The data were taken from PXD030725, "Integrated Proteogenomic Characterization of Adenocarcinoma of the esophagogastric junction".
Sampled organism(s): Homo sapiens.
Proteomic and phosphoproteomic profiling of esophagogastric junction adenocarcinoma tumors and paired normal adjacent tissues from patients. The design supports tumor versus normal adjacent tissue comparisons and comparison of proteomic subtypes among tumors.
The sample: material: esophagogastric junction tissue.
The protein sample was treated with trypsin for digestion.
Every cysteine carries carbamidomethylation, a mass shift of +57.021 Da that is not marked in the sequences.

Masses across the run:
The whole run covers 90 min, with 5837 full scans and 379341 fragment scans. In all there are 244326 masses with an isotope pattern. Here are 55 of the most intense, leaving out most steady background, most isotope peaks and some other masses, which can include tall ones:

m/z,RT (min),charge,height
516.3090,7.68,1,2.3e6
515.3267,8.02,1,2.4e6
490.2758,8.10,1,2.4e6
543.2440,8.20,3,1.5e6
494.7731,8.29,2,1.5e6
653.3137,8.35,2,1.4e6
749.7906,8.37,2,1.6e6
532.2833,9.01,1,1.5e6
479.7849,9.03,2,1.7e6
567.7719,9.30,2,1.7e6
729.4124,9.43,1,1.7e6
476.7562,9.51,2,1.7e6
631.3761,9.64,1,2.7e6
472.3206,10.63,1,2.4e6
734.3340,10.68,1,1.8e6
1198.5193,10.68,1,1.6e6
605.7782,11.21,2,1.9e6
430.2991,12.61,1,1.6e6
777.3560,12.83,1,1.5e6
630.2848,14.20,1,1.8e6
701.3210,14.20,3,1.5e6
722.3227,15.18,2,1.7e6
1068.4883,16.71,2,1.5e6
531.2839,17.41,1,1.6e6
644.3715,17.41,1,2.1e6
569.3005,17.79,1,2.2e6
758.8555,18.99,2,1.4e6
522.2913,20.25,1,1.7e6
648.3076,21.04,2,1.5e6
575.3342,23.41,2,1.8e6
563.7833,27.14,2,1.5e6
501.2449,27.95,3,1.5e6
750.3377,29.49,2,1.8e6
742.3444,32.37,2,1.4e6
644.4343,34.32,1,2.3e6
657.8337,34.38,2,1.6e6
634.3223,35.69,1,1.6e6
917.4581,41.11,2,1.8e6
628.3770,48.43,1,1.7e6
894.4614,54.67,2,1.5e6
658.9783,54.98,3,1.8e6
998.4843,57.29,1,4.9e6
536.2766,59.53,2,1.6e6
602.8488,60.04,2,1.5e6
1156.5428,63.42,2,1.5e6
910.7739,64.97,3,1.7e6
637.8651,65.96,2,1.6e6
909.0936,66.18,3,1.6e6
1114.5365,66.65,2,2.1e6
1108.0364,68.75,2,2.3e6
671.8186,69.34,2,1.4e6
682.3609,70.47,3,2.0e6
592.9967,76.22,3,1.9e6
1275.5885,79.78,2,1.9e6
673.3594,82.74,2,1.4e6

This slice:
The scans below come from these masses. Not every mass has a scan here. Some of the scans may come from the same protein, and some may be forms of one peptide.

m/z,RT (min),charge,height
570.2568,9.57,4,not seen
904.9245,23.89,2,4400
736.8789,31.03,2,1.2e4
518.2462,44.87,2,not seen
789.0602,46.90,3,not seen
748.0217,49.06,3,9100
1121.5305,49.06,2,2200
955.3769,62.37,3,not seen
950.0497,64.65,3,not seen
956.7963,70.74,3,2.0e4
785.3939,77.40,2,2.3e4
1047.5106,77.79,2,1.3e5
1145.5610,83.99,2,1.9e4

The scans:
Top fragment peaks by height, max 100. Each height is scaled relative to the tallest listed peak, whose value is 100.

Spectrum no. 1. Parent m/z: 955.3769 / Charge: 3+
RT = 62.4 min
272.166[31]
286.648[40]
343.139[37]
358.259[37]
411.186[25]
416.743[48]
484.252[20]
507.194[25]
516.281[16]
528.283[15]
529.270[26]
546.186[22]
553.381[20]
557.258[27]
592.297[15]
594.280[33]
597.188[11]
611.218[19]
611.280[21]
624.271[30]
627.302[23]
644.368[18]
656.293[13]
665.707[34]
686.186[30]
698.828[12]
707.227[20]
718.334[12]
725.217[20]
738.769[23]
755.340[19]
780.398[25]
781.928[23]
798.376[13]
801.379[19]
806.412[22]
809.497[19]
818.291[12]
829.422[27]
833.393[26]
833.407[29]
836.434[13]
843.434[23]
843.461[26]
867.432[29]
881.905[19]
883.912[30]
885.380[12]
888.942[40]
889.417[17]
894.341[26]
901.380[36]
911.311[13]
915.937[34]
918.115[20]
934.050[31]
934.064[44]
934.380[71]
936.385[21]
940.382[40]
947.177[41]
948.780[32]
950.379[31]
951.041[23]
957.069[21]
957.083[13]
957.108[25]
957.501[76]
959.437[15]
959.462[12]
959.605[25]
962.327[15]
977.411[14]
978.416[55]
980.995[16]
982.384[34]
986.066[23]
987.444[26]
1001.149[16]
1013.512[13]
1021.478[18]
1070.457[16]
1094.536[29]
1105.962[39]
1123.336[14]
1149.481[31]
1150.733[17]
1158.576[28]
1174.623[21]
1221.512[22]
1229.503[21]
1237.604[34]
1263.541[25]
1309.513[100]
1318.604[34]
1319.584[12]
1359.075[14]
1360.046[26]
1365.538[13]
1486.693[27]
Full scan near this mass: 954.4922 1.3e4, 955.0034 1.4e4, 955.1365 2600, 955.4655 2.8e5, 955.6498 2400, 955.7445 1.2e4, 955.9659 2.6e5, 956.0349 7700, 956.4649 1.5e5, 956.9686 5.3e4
Likeliest peptide: M[Oxidation]VCCSAWSEDHPVCNLFTCGFDR (fairly confident, 90%)
Source protein: WD repeat-containing protein 37 (WDR37, Q9Y2I8)
Fragment annotation:
m/z 1309.513: y21 2+
m/z 934.380: parent-CH4SO 3+ isotope
m/z 1105.962: b18 2+
m/z 1149.481: y19 2+
m/z 934.050: parent-CH4SO 3+
m/z 738.769: b12 2+
m/z 1229.503: y20 2+
m/z 707.227: b6-H2O
m/z 1070.457: y17 2+
m/z 977.411: y16 2+
m/z 1359.075: y22 2+
m/z 911.311: b7

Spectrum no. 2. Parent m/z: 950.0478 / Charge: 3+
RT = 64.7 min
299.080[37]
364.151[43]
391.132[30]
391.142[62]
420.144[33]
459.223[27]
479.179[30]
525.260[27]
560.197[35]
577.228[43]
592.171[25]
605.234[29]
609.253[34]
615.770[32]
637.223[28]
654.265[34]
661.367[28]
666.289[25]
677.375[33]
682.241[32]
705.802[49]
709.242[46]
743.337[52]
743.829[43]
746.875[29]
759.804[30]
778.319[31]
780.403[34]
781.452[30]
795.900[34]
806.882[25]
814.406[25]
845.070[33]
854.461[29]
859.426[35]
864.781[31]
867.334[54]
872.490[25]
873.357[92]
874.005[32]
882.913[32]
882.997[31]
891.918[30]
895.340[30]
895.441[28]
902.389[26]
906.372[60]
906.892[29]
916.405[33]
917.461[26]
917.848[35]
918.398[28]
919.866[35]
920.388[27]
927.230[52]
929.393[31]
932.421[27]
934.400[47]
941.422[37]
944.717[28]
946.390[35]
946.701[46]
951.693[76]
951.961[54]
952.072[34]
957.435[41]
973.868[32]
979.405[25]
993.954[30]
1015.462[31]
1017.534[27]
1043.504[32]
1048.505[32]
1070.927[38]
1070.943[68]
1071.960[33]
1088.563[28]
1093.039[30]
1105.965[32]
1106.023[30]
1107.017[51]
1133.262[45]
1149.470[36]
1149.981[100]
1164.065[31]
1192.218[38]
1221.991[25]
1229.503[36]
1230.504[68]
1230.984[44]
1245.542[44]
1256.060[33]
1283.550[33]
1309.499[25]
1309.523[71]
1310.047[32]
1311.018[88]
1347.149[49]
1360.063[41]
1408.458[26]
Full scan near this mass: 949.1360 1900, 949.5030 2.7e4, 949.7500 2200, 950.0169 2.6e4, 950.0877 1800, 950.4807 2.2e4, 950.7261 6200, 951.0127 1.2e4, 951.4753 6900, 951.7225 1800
Compared with scan 1, the neutral mass is about 15.99 Da lighter. Recurring here: that scan's y19 2+, y20 2+ and y21 2+. Moved by the same mass: scan 1's b7 to 895.340.
Likeliest peptide: MVCCSAWSEDHPVCNLFTCGFDR (fairly confident, 90%)
Source protein: WD repeat-containing protein 37 (WDR37, Q9Y2I8)
Fragment annotation:
m/z 1309.523: y21 2+
m/z 391.142: b3
m/z 906.372: y22 3+
m/z 743.337: y12 2+
m/z 709.242: b6
m/z 1229.503: y20 2+
m/z 1149.470: y19 2+
m/z 654.265: y5
m/z 973.868: b16 2+
m/z 1105.965: y18 2+
m/z 682.241: b11 2+
m/z 1015.462: y8
m/z 895.340: b7
m/z 902.389: y7

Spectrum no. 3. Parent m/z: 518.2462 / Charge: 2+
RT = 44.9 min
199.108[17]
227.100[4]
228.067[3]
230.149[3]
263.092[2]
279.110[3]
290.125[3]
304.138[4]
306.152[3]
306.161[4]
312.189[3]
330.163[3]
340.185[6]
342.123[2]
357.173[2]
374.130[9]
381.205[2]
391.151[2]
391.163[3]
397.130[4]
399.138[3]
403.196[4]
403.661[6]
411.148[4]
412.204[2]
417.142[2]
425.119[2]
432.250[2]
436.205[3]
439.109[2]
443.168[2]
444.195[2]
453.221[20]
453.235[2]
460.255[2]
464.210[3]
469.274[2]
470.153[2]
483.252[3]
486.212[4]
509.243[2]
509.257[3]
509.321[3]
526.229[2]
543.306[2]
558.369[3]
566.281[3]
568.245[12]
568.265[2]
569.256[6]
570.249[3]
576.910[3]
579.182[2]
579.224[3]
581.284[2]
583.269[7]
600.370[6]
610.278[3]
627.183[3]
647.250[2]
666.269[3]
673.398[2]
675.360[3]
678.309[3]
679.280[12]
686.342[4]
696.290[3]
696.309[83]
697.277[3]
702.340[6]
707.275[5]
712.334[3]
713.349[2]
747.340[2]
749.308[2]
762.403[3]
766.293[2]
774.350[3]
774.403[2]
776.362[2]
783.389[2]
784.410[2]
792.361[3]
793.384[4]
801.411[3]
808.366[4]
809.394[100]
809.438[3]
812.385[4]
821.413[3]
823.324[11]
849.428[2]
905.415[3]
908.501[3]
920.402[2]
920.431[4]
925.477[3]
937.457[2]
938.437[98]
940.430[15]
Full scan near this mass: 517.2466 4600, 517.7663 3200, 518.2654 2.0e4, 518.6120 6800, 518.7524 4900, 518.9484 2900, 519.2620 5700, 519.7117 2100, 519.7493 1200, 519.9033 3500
Likeliest peptide: PEIQDFMR (confident, 99%)
Source protein: Beta-hexosaminidase subunit alpha (HEXA, P06865)
Fragment annotation:
m/z 809.394: y6
m/z 938.437: y7
m/z 696.309: y5
m/z 199.108: a2
m/z 568.245: y4
m/z 679.280: y5-NH3
m/z 583.269: b5
m/z 340.185: b3
m/z 227.100: b2
m/z 920.431: y7-H2O
m/z 306.161: y2
m/z 678.309: y5-H2O
m/z 712.334: b6-H2O
m/z 436.205: y3-NH3
m/z 312.189: a3
m/z 792.361: y6-NH3
m/z 357.173: int IQD
m/z 509.243: parent-H2O 2+

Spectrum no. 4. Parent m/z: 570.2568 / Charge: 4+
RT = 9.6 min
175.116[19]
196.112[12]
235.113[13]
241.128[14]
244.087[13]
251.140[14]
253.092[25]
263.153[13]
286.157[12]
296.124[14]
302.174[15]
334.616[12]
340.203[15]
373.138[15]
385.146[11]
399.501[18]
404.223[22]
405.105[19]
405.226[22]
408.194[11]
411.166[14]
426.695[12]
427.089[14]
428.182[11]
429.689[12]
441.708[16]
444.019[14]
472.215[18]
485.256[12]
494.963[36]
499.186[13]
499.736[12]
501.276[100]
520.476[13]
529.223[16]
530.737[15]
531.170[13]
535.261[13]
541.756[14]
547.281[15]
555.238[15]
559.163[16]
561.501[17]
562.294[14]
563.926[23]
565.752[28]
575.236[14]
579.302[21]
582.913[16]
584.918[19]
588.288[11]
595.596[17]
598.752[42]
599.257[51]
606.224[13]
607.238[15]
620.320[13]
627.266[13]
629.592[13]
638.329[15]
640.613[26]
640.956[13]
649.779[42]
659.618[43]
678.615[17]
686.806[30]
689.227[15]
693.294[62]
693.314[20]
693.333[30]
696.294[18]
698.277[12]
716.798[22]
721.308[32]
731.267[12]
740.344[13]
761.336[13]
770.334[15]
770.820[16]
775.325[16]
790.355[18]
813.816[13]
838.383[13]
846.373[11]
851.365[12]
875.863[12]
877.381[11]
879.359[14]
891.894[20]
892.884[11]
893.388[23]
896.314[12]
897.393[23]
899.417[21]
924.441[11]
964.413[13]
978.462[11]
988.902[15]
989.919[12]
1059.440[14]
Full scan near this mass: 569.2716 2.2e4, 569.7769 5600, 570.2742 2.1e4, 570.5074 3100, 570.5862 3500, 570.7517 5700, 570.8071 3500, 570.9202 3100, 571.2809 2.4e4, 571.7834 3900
Likeliest peptide: SLTGHDQELTHCCTHPTQR (confident, 99%)
Source protein: WD repeat-containing protein 37 (WDR37, Q9Y2I8)
Fragment annotation:
m/z 501.276: y4
m/z 693.294: y17 3+
m/z 599.257: y9 2+ isotope
m/z 659.618: y16 3+
m/z 598.752: y9 2+
m/z 494.963: y16 4+
m/z 721.308: b7-H2O
m/z 565.752: parent-H2O 4+
m/z 640.613: y15 3+
m/z 404.223: y3
m/z 899.417: y7
m/z 891.894: y14 2+
m/z 175.116: y1
m/z 399.501: y9 3+
m/z 988.902: y16 2+
m/z 302.174: b3
m/z 638.329: y5
m/z 770.334: b13 2+
m/z 251.140: y4 2+
m/z 1059.440: y8
m/z 541.756: b10 2+
m/z 620.320: y5-H2O
m/z 761.336: y12-H2O 2+
m/z 964.413: b9-NH3
m/z 286.157: y2-NH3
m/z 851.365: b8-NH3

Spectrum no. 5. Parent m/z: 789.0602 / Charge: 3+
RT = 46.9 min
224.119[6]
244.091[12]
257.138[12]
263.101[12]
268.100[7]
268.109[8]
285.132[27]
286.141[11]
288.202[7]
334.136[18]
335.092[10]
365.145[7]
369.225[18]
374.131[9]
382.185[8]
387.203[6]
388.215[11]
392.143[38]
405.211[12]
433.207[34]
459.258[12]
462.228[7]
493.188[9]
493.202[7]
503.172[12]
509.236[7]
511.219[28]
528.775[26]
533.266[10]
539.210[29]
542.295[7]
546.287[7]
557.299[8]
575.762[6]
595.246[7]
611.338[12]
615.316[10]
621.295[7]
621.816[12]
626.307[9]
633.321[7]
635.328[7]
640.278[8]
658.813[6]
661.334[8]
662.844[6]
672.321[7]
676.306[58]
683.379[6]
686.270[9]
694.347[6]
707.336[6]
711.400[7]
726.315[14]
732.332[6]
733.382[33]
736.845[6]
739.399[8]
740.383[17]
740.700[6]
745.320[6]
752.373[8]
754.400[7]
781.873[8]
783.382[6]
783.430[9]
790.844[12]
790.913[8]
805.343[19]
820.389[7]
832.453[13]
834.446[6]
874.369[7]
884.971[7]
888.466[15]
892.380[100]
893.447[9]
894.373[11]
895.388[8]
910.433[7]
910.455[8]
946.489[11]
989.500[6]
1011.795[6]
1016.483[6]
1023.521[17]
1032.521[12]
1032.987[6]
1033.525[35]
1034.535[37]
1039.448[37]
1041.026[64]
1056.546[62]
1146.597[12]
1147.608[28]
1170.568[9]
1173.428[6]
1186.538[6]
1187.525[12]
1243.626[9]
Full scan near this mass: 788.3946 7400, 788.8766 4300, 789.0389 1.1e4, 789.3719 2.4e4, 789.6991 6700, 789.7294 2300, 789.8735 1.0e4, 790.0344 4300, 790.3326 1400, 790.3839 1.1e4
Likeliest peptide: FHPSEQLALTASGDQTAHIWR (fairly confident, 90%)
Source protein: WD repeat-containing protein 37 (WDR37, Q9Y2I8)
Fragment annotation:
m/z 1041.026: y19 2+
m/z 285.132: b2
m/z 1023.521: b9
m/z 726.315: b6
m/z 257.138: a2
m/z 1032.521: y19-NH3 2+
m/z 611.338: y4
m/z 533.266: y9-H2O 2+
m/z 783.430: y6
m/z 1170.568: y10
m/z 661.334: b13-H2O 2+
m/z 382.185: b3
m/z 621.295: y11 2+
m/z 633.321: b12-NH3 2+
m/z 910.433: b8
m/z 783.382: parent-NH3 3+
m/z 694.347: y19 3+

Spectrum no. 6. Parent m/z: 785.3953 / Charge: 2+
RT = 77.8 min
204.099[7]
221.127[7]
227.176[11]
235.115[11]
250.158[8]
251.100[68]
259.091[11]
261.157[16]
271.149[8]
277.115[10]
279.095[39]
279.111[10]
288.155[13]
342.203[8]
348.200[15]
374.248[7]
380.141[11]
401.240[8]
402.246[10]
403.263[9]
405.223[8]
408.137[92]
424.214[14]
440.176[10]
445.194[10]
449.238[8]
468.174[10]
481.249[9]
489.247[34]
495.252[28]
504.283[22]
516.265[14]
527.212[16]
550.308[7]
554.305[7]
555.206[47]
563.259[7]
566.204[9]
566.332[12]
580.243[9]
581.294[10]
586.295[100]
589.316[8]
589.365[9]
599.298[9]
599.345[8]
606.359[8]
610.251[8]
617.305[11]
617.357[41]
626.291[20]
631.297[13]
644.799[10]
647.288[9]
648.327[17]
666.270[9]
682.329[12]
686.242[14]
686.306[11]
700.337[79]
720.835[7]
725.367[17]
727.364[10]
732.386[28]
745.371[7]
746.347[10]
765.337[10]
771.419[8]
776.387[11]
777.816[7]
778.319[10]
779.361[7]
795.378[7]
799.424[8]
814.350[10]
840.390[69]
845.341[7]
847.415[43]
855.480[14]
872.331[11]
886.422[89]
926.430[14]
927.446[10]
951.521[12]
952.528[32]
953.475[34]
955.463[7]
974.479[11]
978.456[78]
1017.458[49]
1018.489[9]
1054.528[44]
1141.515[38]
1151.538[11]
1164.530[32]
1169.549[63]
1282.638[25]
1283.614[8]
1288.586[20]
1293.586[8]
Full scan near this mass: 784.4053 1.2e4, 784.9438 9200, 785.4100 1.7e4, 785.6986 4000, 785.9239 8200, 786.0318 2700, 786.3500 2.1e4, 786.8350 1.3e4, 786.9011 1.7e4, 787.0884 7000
Likeliest peptide: SSILDTLDVMAYNK (confident, 99%)
Source protein: Beta-hexosaminidase subunit alpha (HEXA, P06865)
Fragment annotation:
m/z 840.390: y7
m/z 1169.549: y10
m/z 1054.528: y9
m/z 953.475: y8
m/z 495.252: y4
m/z 1282.638: y11
m/z 626.291: y5
m/z 725.367: y6
m/z 261.157: y2
m/z 424.214: y3
m/z 516.265: b5
m/z 288.155: b3
m/z 617.305: b6
m/z 776.387: parent-H2O 2+
m/z 1151.538: y10-H2O
m/z 445.194: int DTLD
m/z 599.298: b6-H2O
m/z 342.203: int ILD
m/z 401.240: b4
m/z 589.316: a6

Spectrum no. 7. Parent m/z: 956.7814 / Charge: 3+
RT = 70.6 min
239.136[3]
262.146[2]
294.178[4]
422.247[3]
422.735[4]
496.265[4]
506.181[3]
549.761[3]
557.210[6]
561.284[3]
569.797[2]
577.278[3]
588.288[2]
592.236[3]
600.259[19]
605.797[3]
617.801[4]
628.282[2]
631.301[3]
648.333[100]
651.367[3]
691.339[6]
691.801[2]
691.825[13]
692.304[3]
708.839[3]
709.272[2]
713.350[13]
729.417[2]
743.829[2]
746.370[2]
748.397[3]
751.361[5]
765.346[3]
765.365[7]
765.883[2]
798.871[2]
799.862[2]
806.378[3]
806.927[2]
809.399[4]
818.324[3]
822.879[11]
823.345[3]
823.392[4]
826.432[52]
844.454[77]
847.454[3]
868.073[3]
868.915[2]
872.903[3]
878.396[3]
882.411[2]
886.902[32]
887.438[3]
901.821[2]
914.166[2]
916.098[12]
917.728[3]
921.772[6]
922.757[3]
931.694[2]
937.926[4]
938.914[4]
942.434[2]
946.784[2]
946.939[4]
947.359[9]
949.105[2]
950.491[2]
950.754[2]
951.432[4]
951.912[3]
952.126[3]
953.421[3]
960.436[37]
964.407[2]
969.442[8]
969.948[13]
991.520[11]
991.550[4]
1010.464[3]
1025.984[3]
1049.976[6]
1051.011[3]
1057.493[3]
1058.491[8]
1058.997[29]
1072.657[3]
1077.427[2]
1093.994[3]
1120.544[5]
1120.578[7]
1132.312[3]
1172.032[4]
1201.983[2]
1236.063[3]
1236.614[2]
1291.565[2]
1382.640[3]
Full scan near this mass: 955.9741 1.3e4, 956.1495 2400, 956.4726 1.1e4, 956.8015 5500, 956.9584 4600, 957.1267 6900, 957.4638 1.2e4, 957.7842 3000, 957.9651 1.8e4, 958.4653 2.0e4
Likeliest peptide: no reliable match

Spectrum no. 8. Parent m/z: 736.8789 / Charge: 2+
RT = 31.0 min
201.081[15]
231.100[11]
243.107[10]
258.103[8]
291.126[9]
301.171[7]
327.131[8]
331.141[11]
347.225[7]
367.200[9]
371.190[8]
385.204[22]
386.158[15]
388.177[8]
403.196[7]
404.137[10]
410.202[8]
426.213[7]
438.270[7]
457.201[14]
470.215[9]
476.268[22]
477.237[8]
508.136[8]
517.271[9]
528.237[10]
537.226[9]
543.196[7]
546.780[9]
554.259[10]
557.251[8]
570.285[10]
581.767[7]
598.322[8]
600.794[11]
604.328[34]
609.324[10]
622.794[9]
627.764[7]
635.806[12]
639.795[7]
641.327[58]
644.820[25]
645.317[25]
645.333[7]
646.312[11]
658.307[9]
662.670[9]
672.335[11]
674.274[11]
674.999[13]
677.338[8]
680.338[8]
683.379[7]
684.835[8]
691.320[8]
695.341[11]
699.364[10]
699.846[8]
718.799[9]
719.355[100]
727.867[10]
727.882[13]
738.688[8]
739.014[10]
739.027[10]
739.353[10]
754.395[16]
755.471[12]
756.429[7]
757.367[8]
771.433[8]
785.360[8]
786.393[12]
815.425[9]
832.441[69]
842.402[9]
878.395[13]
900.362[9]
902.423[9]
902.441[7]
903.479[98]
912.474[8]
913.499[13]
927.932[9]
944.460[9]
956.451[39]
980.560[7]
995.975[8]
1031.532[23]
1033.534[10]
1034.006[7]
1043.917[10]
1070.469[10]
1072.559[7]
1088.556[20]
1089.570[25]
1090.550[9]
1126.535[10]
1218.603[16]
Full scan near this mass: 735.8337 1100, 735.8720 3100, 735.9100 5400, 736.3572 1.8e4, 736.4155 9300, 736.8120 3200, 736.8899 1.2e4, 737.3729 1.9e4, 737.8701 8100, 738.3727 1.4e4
Likeliest peptide: LAAEGQAIDGAELSK (confident, 99%)
Source protein: WD repeat-containing protein 37 (WDR37, Q9Y2I8)
Fragment annotation:
m/z 719.355: y7
m/z 903.479: y9
m/z 832.441: y8
m/z 641.327: b7
m/z 604.328: y6
m/z 645.317: y13 2+ isotope
m/z 644.820: y13 2+
m/z 1031.532: y10
m/z 385.204: b4
m/z 476.268: y4
m/z 1088.556: y11
m/z 754.395: b8
m/z 727.882: parent-H2O 2+
m/z 635.806: y13-H2O 2+
m/z 600.794: y12-NH3 2+
m/z 570.285: b6
m/z 1126.535: b12
m/z 815.425: y8-NH3
m/z 367.200: b4-H2O
m/z 371.190: int GAEL
m/z 680.338: y14 2+
m/z 347.225: y3

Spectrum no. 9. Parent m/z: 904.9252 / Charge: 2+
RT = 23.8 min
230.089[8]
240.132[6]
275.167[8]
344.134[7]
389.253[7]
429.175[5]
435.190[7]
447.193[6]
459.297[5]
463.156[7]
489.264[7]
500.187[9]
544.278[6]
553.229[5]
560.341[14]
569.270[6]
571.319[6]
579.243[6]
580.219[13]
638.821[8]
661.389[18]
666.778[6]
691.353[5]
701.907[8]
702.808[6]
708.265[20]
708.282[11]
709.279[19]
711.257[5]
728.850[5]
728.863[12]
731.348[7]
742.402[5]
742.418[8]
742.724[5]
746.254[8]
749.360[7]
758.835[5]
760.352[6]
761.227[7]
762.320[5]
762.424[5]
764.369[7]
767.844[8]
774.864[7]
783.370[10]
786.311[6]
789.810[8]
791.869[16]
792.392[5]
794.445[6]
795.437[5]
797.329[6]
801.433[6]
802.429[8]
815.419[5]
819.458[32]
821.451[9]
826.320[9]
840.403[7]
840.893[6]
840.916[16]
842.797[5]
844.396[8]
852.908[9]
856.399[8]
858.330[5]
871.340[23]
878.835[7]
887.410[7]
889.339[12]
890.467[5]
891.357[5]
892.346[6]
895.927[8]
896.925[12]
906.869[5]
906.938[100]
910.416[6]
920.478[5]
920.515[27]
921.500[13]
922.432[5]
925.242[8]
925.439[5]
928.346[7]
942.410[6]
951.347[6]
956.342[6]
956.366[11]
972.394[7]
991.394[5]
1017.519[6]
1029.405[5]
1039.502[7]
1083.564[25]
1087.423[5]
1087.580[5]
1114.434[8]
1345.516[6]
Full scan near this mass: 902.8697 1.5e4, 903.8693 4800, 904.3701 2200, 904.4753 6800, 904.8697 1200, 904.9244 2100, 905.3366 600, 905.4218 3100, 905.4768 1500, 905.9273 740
Likeliest peptide: EPPCNQYTGTTTALQK (confident, 99%)
Source protein: Isoform 2 of cAMP-dependent protein kinase catalytic subunit beta (PRKACB, P22694-2)
Fragment annotation:
m/z 819.458: y8
m/z 920.515: y9
m/z 1083.564: y10
m/z 871.340: b7-H2O
m/z 661.389: y6
m/z 791.869: y14 2+
m/z 560.341: y5
m/z 580.219: b5-H2O
m/z 889.339: b7
m/z 708.282: b6-H2O
m/z 783.370: y14-NH3 2+
m/z 500.187: int PCNQ
m/z 802.429: y8-NH3
m/z 275.167: y2
m/z 895.927: parent-H2O 2+
m/z 972.394: b8-H2O
m/z 840.403: y15 2+
m/z 801.433: y8-H2O
m/z 1029.405: b9-H2O
m/z 762.424: y7
m/z 459.297: y4

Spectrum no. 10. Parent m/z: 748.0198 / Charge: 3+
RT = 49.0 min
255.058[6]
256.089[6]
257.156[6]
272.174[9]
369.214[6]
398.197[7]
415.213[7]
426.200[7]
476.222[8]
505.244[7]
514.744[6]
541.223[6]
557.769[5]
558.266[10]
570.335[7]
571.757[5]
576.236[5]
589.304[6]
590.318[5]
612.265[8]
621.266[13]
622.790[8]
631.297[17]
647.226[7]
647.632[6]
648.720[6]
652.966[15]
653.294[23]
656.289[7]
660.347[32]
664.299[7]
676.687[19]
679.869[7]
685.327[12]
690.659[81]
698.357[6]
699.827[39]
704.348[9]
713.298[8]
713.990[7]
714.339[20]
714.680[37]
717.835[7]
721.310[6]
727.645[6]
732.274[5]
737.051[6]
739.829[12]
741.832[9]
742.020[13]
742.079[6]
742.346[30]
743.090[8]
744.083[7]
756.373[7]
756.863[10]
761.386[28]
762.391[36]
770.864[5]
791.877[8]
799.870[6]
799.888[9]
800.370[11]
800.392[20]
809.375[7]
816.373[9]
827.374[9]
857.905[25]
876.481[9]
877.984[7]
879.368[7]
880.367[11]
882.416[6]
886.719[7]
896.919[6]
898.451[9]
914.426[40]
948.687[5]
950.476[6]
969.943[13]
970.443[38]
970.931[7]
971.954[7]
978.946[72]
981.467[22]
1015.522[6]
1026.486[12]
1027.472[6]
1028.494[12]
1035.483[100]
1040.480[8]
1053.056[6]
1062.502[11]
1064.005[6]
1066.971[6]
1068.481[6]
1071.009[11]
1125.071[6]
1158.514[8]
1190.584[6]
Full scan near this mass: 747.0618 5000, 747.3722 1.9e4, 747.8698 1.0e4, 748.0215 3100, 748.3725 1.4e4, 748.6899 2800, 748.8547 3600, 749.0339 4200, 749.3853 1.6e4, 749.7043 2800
Likeliest peptide: TALENDSLHFSEHTALWDR (confident, 99%)
Source protein: Isoform 2 of cAMP-dependent protein kinase catalytic subunit beta (PRKACB, P22694-2)
Fragment annotation:
m/z 1035.483: y17 2+
m/z 690.659: y17 3+
m/z 978.946: y16 2+
m/z 914.426: y15 2+
m/z 699.827: y11 2+
m/z 970.443: y16-NH3 2+
m/z 714.680: y18 3+ isotope
m/z 660.347: y5
m/z 742.346: parent-NH3 3+
m/z 761.386: y6
m/z 981.467: b9
m/z 714.339: y18 3+
m/z 631.297: y10 2+
m/z 652.966: y16 3+
m/z 742.020: parent-H2O 3+
m/z 969.943: y16-H2O 2+
m/z 1026.486: y17-H2O 2+
m/z 1071.009: y18 2+
m/z 1062.502: y18-NH3 2+
m/z 827.374: b15 2+
m/z 898.451: y7
m/z 799.888: y13 2+
m/z 622.790: y10-NH3 2+
m/z 476.222: y3
m/z 713.298: b7-H2O
m/z 756.373: y12 2+
m/z 415.213: b4
m/z 505.244: y8-H2O 2+
m/z 664.299: b12-NH3 2+
m/z 589.304: y4
m/z 557.769: y9 2+

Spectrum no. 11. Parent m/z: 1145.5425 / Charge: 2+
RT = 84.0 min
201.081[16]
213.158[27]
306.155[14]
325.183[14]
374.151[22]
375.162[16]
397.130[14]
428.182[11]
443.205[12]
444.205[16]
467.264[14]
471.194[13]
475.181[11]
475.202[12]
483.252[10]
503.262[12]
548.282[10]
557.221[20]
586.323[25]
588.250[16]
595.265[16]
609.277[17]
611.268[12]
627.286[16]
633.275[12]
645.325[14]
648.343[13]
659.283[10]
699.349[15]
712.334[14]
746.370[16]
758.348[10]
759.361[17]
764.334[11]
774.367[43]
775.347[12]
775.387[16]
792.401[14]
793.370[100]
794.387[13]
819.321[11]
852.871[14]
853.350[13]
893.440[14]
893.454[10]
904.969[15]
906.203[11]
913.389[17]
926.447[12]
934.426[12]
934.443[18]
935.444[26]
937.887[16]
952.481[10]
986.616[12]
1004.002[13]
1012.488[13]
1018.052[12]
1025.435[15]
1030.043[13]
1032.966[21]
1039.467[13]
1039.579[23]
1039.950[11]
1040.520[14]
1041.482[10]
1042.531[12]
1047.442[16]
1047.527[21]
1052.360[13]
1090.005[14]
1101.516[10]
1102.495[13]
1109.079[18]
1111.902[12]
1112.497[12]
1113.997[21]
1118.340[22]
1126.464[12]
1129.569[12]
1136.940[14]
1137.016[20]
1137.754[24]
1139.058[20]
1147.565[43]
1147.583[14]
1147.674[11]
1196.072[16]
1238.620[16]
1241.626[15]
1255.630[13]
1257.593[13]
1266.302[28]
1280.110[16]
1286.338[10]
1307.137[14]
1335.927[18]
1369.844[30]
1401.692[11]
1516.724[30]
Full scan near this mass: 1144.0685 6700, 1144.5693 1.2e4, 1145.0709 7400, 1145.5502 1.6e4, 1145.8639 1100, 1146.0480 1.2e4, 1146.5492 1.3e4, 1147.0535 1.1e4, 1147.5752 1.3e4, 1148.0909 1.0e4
Likeliest peptide: LVDDPSFPYESFTFPELMR (fairly confident, 85%)
Source protein: Beta-hexosaminidase subunit alpha (HEXA, P06865)
Fragment annotation:
m/z 774.367: b7
m/z 1516.724: y12
m/z 213.158: b2
m/z 1137.016: parent-NH3 2+
m/z 609.277: b6-H2O
m/z 627.286: b6
m/z 775.387: y6-NH3
m/z 746.370: a7
m/z 306.155: y2
m/z 1040.520: y8
m/z 792.401: y6
m/z 1039.467: y17 2+
m/z 893.454: y7
m/z 548.282: y4

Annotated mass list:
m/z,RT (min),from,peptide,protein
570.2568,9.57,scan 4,SLTGHDQELTHCCTHPTQR,WDR37
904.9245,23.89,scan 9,EPPCNQYTGTTTALQK,PRKACB
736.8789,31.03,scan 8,LAAEGQAIDGAELSK,WDR37
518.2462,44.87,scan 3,PEIQDFMR,HEXA
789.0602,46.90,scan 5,FHPSEQLALTASGDQTAHIWR,WDR37
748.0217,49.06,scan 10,TALENDSLHFSEHTALWDR,PRKACB
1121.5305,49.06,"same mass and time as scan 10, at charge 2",TALENDSLHFSEHTALWDR,PRKACB
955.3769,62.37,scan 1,M[Oxidation]VCCSAWSEDHPVCNLFTCGFDR,WDR37
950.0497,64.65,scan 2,MVCCSAWSEDHPVCNLFTCGFDR,WDR37
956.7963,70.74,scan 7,unknown,-
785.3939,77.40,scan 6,SSILDTLDVMAYNK,HEXA
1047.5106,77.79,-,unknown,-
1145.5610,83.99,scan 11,LVDDPSFPYESFTFPELMR,HEXA

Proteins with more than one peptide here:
- Scans 1, 2, 4, 5 and 8: 4 peptides of WD repeat-containing protein 37 (WDR37, Q9Y2I8). These scans cover residues 90-104, 207-227, 318-336 and 456-478 of its 494 residues.
- Scans 3, 6 and 11: 3 peptides of Beta-hexosaminidase subunit alpha (HEXA, P06865). These scans cover residues 184-197, 205-223 and 333-340 of its 529 residues.
- Scans 9 and 10: 2 peptides of Isoform 2 of cAMP-dependent protein kinase catalytic subunit beta (PRKACB, P22694-2). These scans cover residues 6-21 and 43-61 of its 398 residues.